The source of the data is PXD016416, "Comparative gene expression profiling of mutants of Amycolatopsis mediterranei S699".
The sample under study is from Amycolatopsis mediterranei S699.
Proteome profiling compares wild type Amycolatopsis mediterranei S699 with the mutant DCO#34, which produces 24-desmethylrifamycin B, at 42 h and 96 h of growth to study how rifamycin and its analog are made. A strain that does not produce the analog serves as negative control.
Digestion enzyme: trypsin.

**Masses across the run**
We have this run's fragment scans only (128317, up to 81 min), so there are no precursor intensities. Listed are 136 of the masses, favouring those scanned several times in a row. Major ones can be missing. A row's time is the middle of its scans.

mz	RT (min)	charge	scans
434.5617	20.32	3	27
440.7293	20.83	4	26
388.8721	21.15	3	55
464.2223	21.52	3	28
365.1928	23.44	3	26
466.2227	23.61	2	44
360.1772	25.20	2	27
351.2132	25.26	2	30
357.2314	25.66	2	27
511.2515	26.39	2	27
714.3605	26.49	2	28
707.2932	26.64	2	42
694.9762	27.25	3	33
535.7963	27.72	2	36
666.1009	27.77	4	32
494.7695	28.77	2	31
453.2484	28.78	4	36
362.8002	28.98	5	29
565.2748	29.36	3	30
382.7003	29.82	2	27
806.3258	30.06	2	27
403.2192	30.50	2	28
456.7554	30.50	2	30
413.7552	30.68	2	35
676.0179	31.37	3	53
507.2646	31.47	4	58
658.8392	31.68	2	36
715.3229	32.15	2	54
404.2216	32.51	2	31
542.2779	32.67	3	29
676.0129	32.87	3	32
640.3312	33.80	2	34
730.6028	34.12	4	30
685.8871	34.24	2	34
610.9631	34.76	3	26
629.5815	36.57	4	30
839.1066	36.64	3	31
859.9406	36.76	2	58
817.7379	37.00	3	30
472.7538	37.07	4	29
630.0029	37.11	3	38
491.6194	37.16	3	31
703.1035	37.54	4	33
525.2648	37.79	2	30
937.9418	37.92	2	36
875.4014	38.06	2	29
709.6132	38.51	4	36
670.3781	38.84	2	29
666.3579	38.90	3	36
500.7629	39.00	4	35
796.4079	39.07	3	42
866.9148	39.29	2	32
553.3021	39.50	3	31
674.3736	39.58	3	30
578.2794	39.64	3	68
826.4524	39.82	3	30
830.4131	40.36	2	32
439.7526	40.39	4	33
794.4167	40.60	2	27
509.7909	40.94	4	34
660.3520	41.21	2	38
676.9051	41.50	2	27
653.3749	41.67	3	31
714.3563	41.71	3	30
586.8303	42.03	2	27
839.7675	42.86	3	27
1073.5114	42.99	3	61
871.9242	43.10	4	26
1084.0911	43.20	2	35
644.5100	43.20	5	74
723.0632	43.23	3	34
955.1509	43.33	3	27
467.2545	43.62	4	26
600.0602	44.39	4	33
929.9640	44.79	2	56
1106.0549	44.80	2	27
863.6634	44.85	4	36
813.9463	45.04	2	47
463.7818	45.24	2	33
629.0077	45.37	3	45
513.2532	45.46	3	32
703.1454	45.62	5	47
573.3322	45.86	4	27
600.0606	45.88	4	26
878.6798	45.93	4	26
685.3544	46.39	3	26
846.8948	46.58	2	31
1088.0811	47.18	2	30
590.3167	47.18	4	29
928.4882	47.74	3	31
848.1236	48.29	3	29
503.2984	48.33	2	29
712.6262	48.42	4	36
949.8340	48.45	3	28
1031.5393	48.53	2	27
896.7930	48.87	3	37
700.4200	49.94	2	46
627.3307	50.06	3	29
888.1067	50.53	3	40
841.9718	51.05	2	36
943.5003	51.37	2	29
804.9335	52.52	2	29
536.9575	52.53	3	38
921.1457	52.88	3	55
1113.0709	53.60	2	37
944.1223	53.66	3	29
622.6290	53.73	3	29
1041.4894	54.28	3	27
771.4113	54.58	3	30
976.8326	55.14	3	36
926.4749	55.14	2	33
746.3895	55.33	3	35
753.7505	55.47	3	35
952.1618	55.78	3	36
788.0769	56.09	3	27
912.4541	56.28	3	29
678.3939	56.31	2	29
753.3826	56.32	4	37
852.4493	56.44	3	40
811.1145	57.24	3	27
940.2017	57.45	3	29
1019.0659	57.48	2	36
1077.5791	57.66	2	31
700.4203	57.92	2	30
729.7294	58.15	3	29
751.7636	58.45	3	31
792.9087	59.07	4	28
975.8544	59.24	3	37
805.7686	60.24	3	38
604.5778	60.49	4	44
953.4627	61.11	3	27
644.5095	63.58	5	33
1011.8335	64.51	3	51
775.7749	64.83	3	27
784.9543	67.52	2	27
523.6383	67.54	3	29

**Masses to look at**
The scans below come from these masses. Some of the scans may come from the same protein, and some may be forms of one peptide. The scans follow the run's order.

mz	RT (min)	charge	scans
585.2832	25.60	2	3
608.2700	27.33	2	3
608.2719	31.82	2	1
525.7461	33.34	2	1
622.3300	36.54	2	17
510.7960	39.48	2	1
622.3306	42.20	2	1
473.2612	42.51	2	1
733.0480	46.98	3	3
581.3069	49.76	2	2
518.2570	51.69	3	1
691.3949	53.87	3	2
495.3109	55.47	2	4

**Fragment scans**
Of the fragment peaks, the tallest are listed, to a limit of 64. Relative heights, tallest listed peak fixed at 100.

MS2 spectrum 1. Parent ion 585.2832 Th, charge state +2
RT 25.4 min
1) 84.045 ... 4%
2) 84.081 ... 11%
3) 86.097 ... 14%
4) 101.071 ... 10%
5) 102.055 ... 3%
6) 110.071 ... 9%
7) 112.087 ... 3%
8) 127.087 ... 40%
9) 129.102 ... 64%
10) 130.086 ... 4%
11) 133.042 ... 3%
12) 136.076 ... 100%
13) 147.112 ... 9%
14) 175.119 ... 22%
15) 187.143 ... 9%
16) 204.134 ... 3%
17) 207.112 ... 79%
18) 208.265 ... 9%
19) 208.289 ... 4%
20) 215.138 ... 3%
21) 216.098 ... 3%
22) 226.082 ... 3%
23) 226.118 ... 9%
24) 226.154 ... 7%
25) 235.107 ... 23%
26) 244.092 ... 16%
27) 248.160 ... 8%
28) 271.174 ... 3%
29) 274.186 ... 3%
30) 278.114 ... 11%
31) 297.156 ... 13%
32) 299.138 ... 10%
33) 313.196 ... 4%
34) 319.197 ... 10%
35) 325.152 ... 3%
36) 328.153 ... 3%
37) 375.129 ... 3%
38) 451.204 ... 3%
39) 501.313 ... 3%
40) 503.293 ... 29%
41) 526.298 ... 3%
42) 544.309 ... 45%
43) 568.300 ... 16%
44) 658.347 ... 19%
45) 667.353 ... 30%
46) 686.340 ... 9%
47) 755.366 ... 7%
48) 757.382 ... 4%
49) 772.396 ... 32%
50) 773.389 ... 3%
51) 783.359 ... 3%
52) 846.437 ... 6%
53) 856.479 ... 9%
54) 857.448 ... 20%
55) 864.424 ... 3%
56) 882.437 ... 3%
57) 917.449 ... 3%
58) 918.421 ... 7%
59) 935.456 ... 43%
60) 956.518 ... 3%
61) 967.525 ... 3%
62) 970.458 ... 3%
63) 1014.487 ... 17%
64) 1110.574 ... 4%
Putative peptide: AYYNNPQATK
Estimated confidence: 0.99
From: Acyl-CoA synthetase (RAM_12435, A0A9R0NUQ5)
Peak labels:
| m/z | ion |
|---|---|
| 84.045 | imm(Q-NH3) |
| 84.081 | imm(K-NH3) |
| 101.071 | imm(Q) |
| 129.102 | y_1-H2O |
| 130.086 | y_1-NH3 |
| 136.076 | imm(Y) |
| 147.112 | y_1 |
| 207.112 | a_2 |
| 226.118 | internal-PQ |
| 235.107 | b_2 |
| 248.160 | y_2 |
| 278.114 | internal-YN |
| 297.156 | internal-PQA |
| 319.197 | y_3 |
| 526.298 | y_5-H2O |
| 544.309 | y_5 |
| 658.347 | y_6 |
| 755.366 | y_7-NH3 |
| 772.396 | y_7 |
| 917.449 | y_8-H2O |
| 918.421 | y_8-NH3 |
| 935.456 | y_8 |

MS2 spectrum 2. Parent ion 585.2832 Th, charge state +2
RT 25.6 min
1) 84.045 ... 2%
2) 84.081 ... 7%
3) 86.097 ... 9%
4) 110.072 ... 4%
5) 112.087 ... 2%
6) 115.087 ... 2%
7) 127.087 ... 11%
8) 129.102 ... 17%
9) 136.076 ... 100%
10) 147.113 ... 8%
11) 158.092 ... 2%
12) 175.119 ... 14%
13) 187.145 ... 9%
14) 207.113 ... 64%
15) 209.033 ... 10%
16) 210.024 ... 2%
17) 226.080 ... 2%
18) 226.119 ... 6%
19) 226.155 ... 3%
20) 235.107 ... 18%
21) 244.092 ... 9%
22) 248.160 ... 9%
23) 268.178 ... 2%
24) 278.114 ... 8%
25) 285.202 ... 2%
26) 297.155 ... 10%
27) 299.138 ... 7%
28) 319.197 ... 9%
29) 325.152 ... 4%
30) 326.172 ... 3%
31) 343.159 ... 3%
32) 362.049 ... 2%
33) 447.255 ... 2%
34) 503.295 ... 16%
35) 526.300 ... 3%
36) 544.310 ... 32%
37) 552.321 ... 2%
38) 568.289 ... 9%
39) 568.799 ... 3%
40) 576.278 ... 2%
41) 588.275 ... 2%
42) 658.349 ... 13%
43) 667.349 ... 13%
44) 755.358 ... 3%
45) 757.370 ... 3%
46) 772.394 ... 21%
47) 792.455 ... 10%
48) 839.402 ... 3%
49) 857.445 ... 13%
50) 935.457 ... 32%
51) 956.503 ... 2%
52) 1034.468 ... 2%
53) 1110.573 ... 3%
Same precursor as scan 1 and at about the same time. The peaks in common include that scan's b_2, y_1, y_2, y_3, y_5, y_6, y_7 and y_8.
Putative peptide: AYYNNPQATK
Estimated confidence: 0.99
From: Acyl-CoA synthetase (RAM_12435, A0A9R0NUQ5)
Peak labels:
| m/z | ion |
|---|---|
| 84.045 | imm(Q-NH3) |
| 84.081 | imm(K-NH3) |
| 129.102 | y_1-H2O |
| 136.076 | imm(Y) |
| 147.113 | y_1 |
| 207.113 | a_2 |
| 226.119 | internal-PQ |
| 235.107 | b_2 |
| 248.160 | y_2 |
| 278.114 | internal-YN |
| 297.155 | internal-PQA |
| 319.197 | y_3 |
| 447.255 | y_4 |
| 526.300 | y_5-H2O |
| 544.310 | y_5 |
| 576.278 | precursor-H2O^2+ |
| 658.349 | y_6 |
| 772.394 | y_7 |
| 935.457 | y_8 |

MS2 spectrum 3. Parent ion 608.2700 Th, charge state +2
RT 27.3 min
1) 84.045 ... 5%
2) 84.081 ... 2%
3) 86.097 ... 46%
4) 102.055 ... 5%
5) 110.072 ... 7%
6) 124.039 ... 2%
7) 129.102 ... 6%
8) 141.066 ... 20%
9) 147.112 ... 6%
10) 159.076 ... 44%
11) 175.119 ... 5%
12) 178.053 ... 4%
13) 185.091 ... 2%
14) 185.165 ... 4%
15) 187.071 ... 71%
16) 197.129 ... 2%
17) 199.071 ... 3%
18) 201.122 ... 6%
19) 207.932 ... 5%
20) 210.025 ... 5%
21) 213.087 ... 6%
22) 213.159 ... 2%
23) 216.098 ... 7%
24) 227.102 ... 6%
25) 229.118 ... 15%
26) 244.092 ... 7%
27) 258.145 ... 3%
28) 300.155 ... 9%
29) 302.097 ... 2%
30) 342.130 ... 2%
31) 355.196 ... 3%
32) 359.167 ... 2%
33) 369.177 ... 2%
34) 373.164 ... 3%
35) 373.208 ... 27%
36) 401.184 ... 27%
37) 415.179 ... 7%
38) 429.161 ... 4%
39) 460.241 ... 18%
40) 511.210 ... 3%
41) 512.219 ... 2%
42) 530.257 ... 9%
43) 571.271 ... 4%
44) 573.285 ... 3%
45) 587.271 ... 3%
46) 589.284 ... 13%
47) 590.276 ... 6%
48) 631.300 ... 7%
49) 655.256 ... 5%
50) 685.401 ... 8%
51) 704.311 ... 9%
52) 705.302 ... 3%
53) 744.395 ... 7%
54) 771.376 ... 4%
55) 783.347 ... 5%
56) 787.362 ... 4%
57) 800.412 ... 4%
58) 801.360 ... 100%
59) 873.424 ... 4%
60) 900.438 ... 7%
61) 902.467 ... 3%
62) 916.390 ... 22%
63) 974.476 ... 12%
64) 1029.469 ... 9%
Putative peptide: GELDPDESPEK
Estimated confidence: 0.99
From: MutT-like protein (RAM_39435, A0A9R0P507)
Peak labels:
| m/z | ion |
|---|---|
| 84.045 | imm(E-H2O) |
| 84.081 | imm(K-NH3) |
| 86.097 | imm(L/I) |
| 102.055 | imm(E) |
| 129.102 | y_1-H2O |
| 147.112 | y_1 |
| 159.076 | a_2 |
| 185.091 | internal-SP |
| 187.071 | b_2 |
| 201.122 | internal-LD-CO |
| 213.087 | internal-DP |
| 227.102 | internal-PE |
| 229.118 | internal-LD |
| 258.145 | y_2-H2O |
| 300.155 | b_3 |
| 342.130 | internal-PDE |
| 355.196 | y_3-H2O |
| 373.208 | y_3 |
| 401.184 | y_7^2+ |
| 415.179 | b_4 |
| 429.161 | internal-PDES |
| 460.241 | y_4 |
| 571.271 | y_5-H2O |
| 589.284 | y_5 |
| 655.256 | internal-PDESPE |
| 704.311 | y_6 |
| 783.347 | y_7-H2O |
| 801.360 | y_7 |
| 916.390 | y_8 |
| 1029.469 | y_9 |

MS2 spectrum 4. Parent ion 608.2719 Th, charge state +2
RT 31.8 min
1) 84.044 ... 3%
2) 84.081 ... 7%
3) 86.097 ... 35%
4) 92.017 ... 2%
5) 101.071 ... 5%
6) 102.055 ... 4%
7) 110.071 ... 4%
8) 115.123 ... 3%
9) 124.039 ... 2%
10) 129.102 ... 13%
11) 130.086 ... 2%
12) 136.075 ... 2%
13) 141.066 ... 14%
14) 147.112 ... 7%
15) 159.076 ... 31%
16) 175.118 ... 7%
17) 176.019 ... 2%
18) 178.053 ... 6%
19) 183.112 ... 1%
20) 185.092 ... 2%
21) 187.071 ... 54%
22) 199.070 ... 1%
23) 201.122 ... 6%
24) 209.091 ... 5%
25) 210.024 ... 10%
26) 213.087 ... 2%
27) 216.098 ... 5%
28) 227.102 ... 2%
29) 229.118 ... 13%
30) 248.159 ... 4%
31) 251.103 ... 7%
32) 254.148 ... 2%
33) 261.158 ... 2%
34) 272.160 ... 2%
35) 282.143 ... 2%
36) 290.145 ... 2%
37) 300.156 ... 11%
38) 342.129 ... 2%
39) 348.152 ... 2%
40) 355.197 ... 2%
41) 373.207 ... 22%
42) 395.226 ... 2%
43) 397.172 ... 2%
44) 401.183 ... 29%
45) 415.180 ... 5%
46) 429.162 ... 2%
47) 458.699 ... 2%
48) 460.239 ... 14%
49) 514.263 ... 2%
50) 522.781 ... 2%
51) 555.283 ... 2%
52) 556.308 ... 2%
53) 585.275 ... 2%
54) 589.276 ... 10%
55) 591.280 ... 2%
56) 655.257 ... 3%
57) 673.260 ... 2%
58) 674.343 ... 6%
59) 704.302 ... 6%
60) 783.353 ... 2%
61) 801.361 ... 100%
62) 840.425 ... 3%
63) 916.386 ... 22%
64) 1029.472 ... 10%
Same precursor as scan 3, but 4 min later. Shared peaks include that scan's y_3, y_4, y_5, y_6, y_7, y_7^2+, y_8 and y_9.
Putative peptide: GELDPDESPEK
Estimated confidence: 0.99
From: MutT-like protein (RAM_39435, A0A9R0P507)
Peak labels:
| m/z | ion |
|---|---|
| 84.044 | imm(E-H2O) |
| 84.081 | imm(K-NH3) |
| 86.097 | imm(L/I) |
| 102.055 | imm(E) |
| 129.102 | y_1-H2O |
| 130.086 | y_1-NH3 |
| 147.112 | y_1 |
| 159.076 | a_2 |
| 185.092 | internal-SP |
| 187.071 | b_2 |
| 201.122 | internal-LD-CO |
| 209.091 | internal-PE-H2O |
| 213.087 | internal-DP |
| 227.102 | internal-PE |
| 229.118 | internal-LD |
| 272.160 | a_3 |
| 282.143 | b_3-H2O |
| 300.156 | b_3 |
| 342.129 | internal-PDE |
| 355.197 | y_3-H2O |
| 373.207 | y_3 |
| 397.172 | b_4-H2O |
| 401.183 | y_7^2+ |
| 415.180 | b_4 |
| 429.162 | internal-PDES |
| 458.699 | y_8^2+ |
| 460.239 | y_4 |
| 589.276 | y_5 |
| 655.257 | internal-PDESPE |
| 704.302 | y_6 |
| 783.353 | y_7-H2O |
| 801.361 | y_7 |
| 916.386 | y_8 |
| 1029.472 | y_9 |

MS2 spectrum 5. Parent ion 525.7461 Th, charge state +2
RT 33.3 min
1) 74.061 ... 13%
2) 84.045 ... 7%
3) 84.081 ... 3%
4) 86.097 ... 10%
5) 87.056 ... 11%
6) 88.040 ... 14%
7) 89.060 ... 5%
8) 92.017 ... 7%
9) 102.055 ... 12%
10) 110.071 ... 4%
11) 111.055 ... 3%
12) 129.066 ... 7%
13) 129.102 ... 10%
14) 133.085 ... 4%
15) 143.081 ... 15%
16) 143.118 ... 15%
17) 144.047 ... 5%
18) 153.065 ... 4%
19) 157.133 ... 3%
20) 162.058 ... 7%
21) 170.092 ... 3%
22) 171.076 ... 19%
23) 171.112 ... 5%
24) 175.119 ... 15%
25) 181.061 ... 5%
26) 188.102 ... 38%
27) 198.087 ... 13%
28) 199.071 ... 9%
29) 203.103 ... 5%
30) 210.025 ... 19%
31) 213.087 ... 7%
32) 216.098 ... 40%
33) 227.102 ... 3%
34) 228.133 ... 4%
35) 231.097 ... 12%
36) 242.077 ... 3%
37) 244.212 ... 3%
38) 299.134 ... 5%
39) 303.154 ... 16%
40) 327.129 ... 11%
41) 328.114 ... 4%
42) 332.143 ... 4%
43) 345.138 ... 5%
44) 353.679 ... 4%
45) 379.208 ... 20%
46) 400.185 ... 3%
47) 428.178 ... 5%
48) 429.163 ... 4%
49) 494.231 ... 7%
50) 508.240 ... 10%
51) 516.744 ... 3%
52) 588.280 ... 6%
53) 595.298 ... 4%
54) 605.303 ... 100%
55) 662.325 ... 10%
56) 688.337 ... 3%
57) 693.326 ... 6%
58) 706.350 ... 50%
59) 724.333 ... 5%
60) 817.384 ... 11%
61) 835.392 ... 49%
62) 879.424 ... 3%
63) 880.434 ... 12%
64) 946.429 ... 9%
Putative peptide: NTETPEGFR
Estimated confidence: 0.99
From: SchA/CurD-like protein (RAM_27655, A0A9R0UAR6)
Peak labels:
| m/z | ion |
|---|---|
| 74.061 | imm(T) |
| 84.045 | imm(E-H2O) |
| 87.056 | a_1 |
| 102.055 | imm(E) |
| 175.119 | y_1 |
| 188.102 | a_2 |
| 198.087 | b_2-H2O |
| 199.071 | b_2-NH3 |
| 203.103 | internal-TE-CO |
| 213.087 | internal-TE-H2O |
| 216.098 | b_2 |
| 227.102 | internal-PE |
| 231.097 | internal-TE |
| 303.154 | y_5^2+ |
| 327.129 | b_3-H2O |
| 328.114 | b_3-NH3 |
| 332.143 | internal-TET |
| 345.138 | b_3 |
| 353.679 | y_6^2+ |
| 379.208 | y_3 |
| 428.178 | b_4-H2O |
| 429.163 | b_4-NH3 |
| 516.744 | precursor-H2O^2+ |
| 588.280 | y_5-NH3 |
| 605.303 | y_5 |
| 688.337 | y_6-H2O |
| 706.350 | y_6 |
| 817.384 | y_7-H2O |
| 835.392 | y_7 |

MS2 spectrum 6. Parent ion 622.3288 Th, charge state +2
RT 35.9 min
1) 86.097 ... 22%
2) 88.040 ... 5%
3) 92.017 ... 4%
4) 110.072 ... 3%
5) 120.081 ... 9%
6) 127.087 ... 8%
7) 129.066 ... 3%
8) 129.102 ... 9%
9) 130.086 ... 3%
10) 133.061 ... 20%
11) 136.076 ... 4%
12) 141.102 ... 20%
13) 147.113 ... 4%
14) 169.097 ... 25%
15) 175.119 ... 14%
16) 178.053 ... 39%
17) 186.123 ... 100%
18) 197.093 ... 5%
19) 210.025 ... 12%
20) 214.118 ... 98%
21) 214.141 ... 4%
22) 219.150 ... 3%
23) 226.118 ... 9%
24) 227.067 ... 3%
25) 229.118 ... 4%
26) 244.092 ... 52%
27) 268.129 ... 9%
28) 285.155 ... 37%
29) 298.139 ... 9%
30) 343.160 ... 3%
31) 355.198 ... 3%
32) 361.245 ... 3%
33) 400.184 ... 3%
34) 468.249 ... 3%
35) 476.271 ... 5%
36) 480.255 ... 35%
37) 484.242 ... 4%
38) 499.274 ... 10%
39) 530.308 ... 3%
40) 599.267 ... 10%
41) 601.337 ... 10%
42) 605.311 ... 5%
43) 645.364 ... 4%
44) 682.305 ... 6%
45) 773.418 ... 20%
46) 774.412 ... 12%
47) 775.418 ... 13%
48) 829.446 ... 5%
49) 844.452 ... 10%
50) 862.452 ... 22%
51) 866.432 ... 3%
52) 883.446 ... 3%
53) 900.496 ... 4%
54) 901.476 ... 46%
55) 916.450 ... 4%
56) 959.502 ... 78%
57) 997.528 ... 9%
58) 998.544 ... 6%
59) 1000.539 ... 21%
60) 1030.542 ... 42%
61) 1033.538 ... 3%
Putative peptide: NVAPSGLEDTIK
Estimated confidence: 0.99
From: Acyl-CoA synthetase (RAM_12435, A0A9R0NUQ5)
Peak labels:
| m/z | ion |
|---|---|
| 86.097 | imm(L/I) |
| 88.040 | imm(D) |
| 129.102 | y_1-H2O |
| 130.086 | y_1-NH3 |
| 141.102 | internal-AP-CO |
| 147.113 | y_1 |
| 169.097 | internal-AP |
| 186.123 | a_2 |
| 197.093 | b_2-NH3 |
| 214.118 | b_2 |
| 268.129 | b_3-NH3 |
| 285.155 | b_3 |
| 355.198 | internal-VAPS |
| 361.245 | y_3 |
| 476.271 | y_4 |
| 480.255 | y_9^2+ |
| 484.242 | internal-PSGLE |
| 599.267 | internal-PSGLED |
| 605.311 | y_5 |
| 775.418 | y_7 |
| 862.452 | y_8 |
| 959.502 | y_9 |
| 1030.542 | y_10 |
Probably co-isolated: DQVGAGAEELVR (2+, m/z 622.32): y_1 175.119, b_2 244.092, b_3 343.160, b_4 400.184, y_7 773.418, y_8 844.452, y_9 901.476, y_10 1000.539

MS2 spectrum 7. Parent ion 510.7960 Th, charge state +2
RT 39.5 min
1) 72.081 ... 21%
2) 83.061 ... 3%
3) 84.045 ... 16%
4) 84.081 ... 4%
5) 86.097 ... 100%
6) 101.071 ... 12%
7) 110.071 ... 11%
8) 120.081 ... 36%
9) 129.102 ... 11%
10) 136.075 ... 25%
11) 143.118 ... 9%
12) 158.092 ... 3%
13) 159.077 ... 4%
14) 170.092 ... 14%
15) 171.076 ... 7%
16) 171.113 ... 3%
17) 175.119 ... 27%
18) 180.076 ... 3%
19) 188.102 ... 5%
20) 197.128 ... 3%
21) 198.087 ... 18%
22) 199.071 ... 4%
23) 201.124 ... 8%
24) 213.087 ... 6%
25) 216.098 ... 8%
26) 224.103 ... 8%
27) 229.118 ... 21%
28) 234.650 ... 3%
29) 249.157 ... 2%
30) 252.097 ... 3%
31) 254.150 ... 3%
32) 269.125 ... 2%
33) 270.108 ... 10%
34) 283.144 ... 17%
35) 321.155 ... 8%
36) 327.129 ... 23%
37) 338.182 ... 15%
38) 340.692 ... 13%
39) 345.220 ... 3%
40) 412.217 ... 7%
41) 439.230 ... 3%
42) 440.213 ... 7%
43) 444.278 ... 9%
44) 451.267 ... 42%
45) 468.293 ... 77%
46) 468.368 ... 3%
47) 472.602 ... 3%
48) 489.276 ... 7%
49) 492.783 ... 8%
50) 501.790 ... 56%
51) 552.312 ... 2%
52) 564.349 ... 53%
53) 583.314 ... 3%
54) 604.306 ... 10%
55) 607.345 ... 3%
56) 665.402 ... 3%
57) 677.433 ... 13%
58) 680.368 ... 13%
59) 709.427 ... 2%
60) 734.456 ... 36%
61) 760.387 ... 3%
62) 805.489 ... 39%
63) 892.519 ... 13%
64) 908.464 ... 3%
Putative peptide: QSAGLLLYR
Estimated confidence: 0.99
From: MutT-like protein (RAM_39435, A0A9R0P507)
Peak labels:
| m/z | ion |
|---|---|
| 84.045 | imm(Q-NH3) |
| 86.097 | imm(L/I) |
| 101.071 | a_1 |
| 136.075 | imm(Y) |
| 143.118 | internal-GL-CO |
| 158.092 | y_1-NH3 |
| 159.077 | internal-SA |
| 171.113 | internal-GL |
| 175.119 | y_1 |
| 188.102 | a_2 |
| 198.087 | b_2-H2O |
| 199.071 | b_2-NH3 |
| 216.098 | b_2 |
| 269.125 | b_3-H2O |
| 270.108 | b_3-NH3 |
| 321.155 | y_2-NH3 |
| 327.129 | b_4-NH3 |
| 338.182 | y_2 |
| 439.230 | b_5-H2O |
| 440.213 | b_5-NH3 |
| 451.267 | y_3 |
| 501.790 | precursor-H2O^2+ |
| 552.312 | b_6-H2O |
| 564.349 | y_4 |
| 665.402 | b_7-H2O |
| 677.433 | y_5 |
| 734.456 | y_6 |
| 805.489 | y_7 |
| 892.519 | y_8 |

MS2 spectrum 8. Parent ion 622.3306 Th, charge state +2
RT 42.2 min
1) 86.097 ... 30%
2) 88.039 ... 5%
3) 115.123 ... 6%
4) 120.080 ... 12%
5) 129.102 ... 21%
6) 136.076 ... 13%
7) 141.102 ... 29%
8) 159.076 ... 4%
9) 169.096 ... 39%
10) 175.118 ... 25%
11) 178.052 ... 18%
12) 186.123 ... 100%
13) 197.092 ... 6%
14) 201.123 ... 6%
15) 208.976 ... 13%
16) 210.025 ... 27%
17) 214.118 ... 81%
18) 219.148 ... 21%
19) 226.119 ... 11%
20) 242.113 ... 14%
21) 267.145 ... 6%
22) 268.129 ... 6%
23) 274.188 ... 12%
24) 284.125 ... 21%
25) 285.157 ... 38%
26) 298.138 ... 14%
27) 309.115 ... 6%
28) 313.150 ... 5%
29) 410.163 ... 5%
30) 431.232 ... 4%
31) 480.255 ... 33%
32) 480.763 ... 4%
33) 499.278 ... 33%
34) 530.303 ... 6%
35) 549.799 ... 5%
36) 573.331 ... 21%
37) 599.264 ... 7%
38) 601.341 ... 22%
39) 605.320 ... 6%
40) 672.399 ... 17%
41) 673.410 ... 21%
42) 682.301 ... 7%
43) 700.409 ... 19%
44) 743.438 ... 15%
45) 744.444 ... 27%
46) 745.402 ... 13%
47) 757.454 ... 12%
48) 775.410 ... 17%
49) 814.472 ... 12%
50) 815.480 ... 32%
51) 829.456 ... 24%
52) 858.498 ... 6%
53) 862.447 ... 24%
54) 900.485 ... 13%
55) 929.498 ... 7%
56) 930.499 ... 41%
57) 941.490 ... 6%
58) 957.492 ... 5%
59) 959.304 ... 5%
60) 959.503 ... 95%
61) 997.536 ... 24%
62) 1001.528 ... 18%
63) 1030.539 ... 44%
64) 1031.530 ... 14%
Same precursor as scan 6, but 6 min later. The peaks in common include scan 6's b_2, b_3, y_5, y_7, y_8, y_9, y_9^2+ and y_10.
Putative peptide: NVAPSGLEDTIK
Estimated confidence: 0.90
From: Acyl-CoA synthetase (RAM_12435, A0A9R0NUQ5)
Peak labels:
| m/z | ion |
|---|---|
| 86.097 | imm(L/I) |
| 88.039 | imm(D) |
| 129.102 | y_1-H2O |
| 186.123 | a_2 |
| 197.092 | b_2-NH3 |
| 214.118 | b_2 |
| 267.145 | b_3-H2O |
| 268.129 | b_3-NH3 |
| 285.157 | b_3 |
| 480.255 | y_9^2+ |
| 599.264 | internal-PSGLED |
| 605.320 | y_5 |
| 775.410 | y_7 |
| 862.447 | y_8 |
| 941.490 | y_9-H2O |
| 959.503 | y_9 |
| 1030.539 | y_10 |
Probably co-isolated: SGPADAAVGIEVR (2+, m/z 621.33): y_1 175.118, b_3 242.113, y_2 274.188, b_4 313.150, y_5 573.331, y_6 672.399, y_7 743.438, y_8 814.472, y_9 929.498

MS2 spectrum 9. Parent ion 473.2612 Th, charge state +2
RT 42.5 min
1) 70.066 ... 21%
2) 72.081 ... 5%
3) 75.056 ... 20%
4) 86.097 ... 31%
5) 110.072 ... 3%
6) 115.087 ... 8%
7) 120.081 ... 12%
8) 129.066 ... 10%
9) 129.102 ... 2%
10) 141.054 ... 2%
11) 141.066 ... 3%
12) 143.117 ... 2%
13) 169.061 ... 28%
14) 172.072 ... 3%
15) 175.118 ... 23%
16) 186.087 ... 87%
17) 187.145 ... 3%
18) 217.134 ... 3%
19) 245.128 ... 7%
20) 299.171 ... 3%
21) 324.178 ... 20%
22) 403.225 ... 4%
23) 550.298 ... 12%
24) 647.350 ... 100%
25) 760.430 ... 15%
Putative peptide: GQLPFLDR
Estimated confidence: 0.99
From: MutT-like protein (RAM_39435, A0A9R0P507)
Peak labels:
| m/z | ion |
|---|---|
| 70.066 | imm(P) |
| 86.097 | imm(L/I) |
| 120.081 | imm(F) |
| 169.061 | b_2-NH3 |
| 175.118 | y_1 |
| 186.087 | b_2 |
| 217.134 | internal-PF-CO |
| 245.128 | internal-PF |
| 299.171 | b_3 |
| 324.178 | y_5^2+ |
| 403.225 | y_3 |
| 550.298 | y_4 |
| 647.350 | y_5 |
| 760.430 | y_6 |

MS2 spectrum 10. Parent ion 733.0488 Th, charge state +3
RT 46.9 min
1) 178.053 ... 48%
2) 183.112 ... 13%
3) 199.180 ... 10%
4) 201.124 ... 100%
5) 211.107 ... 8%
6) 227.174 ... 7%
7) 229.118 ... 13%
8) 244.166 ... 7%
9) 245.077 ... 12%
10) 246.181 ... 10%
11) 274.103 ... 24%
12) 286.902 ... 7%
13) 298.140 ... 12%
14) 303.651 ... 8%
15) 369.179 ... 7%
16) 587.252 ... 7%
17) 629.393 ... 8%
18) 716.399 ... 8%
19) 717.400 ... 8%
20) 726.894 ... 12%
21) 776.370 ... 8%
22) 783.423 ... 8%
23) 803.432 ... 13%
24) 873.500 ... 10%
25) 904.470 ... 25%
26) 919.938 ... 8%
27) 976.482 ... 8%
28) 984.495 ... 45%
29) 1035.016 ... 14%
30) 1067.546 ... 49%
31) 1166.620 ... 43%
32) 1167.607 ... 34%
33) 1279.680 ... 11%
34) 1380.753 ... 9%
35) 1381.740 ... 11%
Putative peptide: EVSADELATIVYTSGTTGRPK isolated at M+2
Estimated confidence: 0.90
From: Acyl-CoA synthetase (RAM_12435, A0A9R0NUQ5)
Peak labels:
| m/z | ion |
|---|---|
| 201.124 | a_2 |
| 211.107 | b_2-H2O |
| 229.118 | b_2 |
| 244.166 | y_2 |
| 245.077 | internal-DE |
| 274.103 | internal-SAD |
| 298.140 | b_3-H2O |
| 369.179 | b_4-H2O |
| 716.399 | y_7 |
| 717.400 | y_14-H2O^2+ |
| 803.432 | y_8 |
| 904.470 | y_9 |
| 976.482 | b_19^2+ |
| 1067.546 | y_10 |
| 1166.620 | y_11 |
| 1279.680 | y_12 |
| 1380.753 | y_13 |

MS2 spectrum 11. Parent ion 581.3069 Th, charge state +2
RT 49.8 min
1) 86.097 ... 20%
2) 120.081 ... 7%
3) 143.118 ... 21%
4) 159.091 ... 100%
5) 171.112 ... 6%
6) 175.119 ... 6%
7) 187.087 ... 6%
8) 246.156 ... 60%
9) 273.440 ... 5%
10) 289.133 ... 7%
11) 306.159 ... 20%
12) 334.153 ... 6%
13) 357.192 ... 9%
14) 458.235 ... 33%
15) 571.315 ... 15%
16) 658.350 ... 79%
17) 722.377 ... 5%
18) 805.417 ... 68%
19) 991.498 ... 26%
Putative peptide: VAWFSLPDAR
Estimated confidence: 0.99
From: MutT-like protein (RAM_39435, A0A9R0P507)
Peak labels:
| m/z | ion |
|---|---|
| 86.097 | imm(L/I) |
| 120.081 | imm(F) |
| 143.118 | a_2 |
| 159.091 | imm(W) |
| 171.112 | b_2 |
| 175.119 | y_1 |
| 246.156 | y_2 |
| 306.159 | internal-WF-CO |
| 334.153 | internal-WF |
| 357.192 | b_3 |
| 458.235 | y_4 |
| 571.315 | y_5 |
| 658.350 | y_6 |
| 805.417 | y_7 |
| 991.498 | y_8 |

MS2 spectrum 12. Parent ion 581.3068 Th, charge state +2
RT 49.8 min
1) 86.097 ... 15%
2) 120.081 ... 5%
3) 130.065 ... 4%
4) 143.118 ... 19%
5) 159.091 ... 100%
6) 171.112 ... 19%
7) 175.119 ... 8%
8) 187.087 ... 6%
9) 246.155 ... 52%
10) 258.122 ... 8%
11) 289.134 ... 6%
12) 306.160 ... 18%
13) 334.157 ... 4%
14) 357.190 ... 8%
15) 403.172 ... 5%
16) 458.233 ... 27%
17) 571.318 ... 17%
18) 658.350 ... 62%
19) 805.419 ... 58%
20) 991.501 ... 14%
The same precursor as scan 11 and at about the same time. Shared peaks include scan 11's b_3, y_1, y_2, y_4, y_5, y_6, y_7 and y_8.
Putative peptide: VAWFSLPDAR
Estimated confidence: 0.99
From: MutT-like protein (RAM_39435, A0A9R0P507)
Peak labels:
| m/z | ion |
|---|---|
| 86.097 | imm(L/I) |
| 120.081 | imm(F) |
| 143.118 | a_2 |
| 159.091 | imm(W) |
| 171.112 | b_2 |
| 175.119 | y_1 |
| 246.155 | y_2 |
| 258.122 | internal-AW |
| 306.160 | internal-WF-CO |
| 334.157 | internal-WF |
| 357.190 | b_3 |
| 458.233 | y_4 |
| 571.318 | y_5 |
| 658.350 | y_6 |
| 805.419 | y_7 |
| 991.501 | y_8 |

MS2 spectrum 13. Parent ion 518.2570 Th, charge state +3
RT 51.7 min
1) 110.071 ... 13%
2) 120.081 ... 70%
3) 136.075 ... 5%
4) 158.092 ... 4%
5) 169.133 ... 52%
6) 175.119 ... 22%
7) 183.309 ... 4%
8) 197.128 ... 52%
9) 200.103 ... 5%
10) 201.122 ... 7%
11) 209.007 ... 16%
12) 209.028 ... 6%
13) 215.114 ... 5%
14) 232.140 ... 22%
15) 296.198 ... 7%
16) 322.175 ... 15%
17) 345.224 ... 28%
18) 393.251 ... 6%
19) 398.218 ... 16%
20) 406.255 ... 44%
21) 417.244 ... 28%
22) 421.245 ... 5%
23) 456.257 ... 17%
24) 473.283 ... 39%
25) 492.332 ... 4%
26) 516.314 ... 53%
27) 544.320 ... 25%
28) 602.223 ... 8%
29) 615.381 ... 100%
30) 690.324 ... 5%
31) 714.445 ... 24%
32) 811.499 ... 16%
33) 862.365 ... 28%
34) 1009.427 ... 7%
Putative peptide: FIHYEGDFAQIGR
Estimated confidence: 0.99
From: SchA/CurD-like protein (RAM_27655, A0A9R0UAR6)
Peak labels:
| m/z | ion |
|---|---|
| 110.071 | imm(H) |
| 120.081 | imm(F) |
| 136.075 | imm(Y) |
| 158.092 | y_1-NH3 |
| 175.119 | y_1 |
| 200.103 | internal-AQ |
| 215.114 | y_2-NH3 |
| 232.140 | y_2 |
| 345.224 | y_3 |
| 398.218 | b_3 |
| 456.257 | y_4-NH3 |
| 473.283 | y_4 |
| 544.320 | y_5 |
| 690.324 | b_5 |
| 862.365 | b_7 |

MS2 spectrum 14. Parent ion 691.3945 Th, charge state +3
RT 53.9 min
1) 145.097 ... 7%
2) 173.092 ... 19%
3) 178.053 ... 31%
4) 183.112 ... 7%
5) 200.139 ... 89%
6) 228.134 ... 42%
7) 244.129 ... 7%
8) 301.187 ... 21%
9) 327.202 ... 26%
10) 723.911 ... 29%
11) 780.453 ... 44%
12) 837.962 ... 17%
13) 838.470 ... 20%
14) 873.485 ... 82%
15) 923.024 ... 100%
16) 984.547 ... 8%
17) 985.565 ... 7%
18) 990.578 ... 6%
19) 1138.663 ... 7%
Putative peptide: NLVADLGTFRPTFVVAVPR
Estimated confidence: 0.90
From: Acyl-CoA synthetase (RAM_12435, A0A9R0NUQ5)
Peak labels:
| m/z | ion |
|---|---|
| 200.139 | a_2 |
| 228.134 | b_2 |
| 327.202 | b_3 |
| 723.911 | y_13^2+ |
| 780.453 | y_14^2+ |
| 837.962 | y_15^2+ |
| 838.470 | y_15^2+ 13C |
| 873.485 | y_16^2+ |
| 923.024 | y_17^2+ |
| 985.565 | y_9 |

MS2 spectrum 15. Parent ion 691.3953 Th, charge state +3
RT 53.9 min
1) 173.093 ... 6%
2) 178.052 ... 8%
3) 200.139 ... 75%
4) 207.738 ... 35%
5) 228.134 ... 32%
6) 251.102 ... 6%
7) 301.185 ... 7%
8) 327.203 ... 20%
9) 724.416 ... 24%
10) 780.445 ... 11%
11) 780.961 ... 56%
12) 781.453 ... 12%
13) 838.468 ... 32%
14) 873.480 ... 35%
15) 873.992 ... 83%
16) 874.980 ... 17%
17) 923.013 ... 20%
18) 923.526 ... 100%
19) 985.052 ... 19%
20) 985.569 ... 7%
The same precursor as scan 14 and at about the same time. The peaks in common include that scan's b_2, b_3, y_9, y_14^2+, y_16^2+ and y_17^2+.
Putative peptide: NLVADLGTFRPTFVVAVPR
Estimated confidence: 0.60
Runners-up: anything else (0.40)
From: Acyl-CoA synthetase (RAM_12435, A0A9R0NUQ5), if the peptide is right
Peak labels:
| m/z | ion |
|---|---|
| 200.139 | a_2 |
| 228.134 | b_2 |
| 327.203 | b_3 |
| 780.445 | y_14^2+ |
| 873.480 | y_16^2+ |
| 923.013 | y_17^2+ |
| 985.569 | y_9 |

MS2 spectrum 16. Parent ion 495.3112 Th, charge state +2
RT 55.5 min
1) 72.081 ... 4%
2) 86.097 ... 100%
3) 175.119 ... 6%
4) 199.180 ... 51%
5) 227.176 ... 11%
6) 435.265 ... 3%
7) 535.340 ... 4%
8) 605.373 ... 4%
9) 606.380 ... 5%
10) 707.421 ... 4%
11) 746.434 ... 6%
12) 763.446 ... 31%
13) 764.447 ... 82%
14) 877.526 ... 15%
Putative peptide: LLGTAVFIR
Estimated confidence: 0.99
From: SchA/CurD-like protein (RAM_27655, A0A9R0UAR6)
Peak labels:
| m/z | ion |
|---|---|
| 72.081 | imm(V) |
| 86.097 | imm(L/I) |
| 175.119 | y_1 |
| 199.180 | a_2 |
| 227.176 | b_2 |
| 435.265 | y_3 |
| 605.373 | y_5 |
| 746.434 | y_7-NH3 |
| 763.446 | y_7 |

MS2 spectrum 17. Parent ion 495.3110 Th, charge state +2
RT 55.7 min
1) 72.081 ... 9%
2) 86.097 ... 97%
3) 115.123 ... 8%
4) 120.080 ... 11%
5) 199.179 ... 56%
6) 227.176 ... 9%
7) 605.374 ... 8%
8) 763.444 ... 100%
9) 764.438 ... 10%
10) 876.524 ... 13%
The same precursor as scan 16 and at about the same time. The peaks in common include that scan's b_2, y_5 and y_7.
Putative peptide: LLGTAVFIR
Estimated confidence: 0.90
From: SchA/CurD-like protein (RAM_27655, A0A9R0UAR6)
Peak labels:
| m/z | ion |
|---|---|
| 72.081 | imm(V) |
| 86.097 | imm(L/I) |
| 120.080 | imm(F) |
| 199.179 | a_2 |
| 227.176 | b_2 |
| 605.374 | y_5 |
| 763.444 | y_7 |
| 876.524 | y_8 |

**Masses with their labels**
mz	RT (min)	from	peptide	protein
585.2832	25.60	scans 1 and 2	AYYNNPQATK	Acyl-CoA synthetase (A0A9R0NUQ5)
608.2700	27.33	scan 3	GELDPDESPEK	MutT-like protein (A0A9R0P507)
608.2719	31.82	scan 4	GELDPDESPEK	MutT-like protein (A0A9R0P507)
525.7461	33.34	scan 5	NTETPEGFR	SchA/CurD-like protein (A0A9R0UAR6)
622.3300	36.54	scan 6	NVAPSGLEDTIK	Acyl-CoA synthetase (A0A9R0NUQ5)
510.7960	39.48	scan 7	QSAGLLLYR	MutT-like protein (A0A9R0P507)
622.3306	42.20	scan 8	NVAPSGLEDTIK	Acyl-CoA synthetase (A0A9R0NUQ5)
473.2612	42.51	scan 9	GQLPFLDR	MutT-like protein (A0A9R0P507)
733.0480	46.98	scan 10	EVSADELATIVYTSGTTGRPK isolated at M+2	Acyl-CoA synthetase (A0A9R0NUQ5)
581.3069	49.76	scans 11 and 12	VAWFSLPDAR	MutT-like protein (A0A9R0P507)
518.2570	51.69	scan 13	FIHYEGDFAQIGR	SchA/CurD-like protein (A0A9R0UAR6)
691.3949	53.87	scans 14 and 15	NLVADLGTFRPTFVVAVPR	Acyl-CoA synthetase (A0A9R0NUQ5)
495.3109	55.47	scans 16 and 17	LLGTAVFIR	SchA/CurD-like protein (A0A9R0UAR6)

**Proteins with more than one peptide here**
- Scans 1, 2, 6, 8, 10 and 14: 4 peptides of Acyl-CoA synthetase (RAM_12435, A0A9R0NUQ5). These scans cover residues 176-196, 259-277, 423-432 and 471-482 of its 598 residues. Scan 15 may belong here too.
- Scans 3, 4, 7, 9, 11 and 12: 4 peptides of MutT-like protein (RAM_39435, A0A9R0P507). These scans cover residues 5-13, 44-54, 126-135 and 141-148 of its 155 residues.
- Scans 5, 13, 16 and 17: 3 peptides of SchA/CurD-like protein (RAM_27655, A0A9R0UAR6). These scans cover residues 44-52, 59-71 and 95-103 of its 127 residues.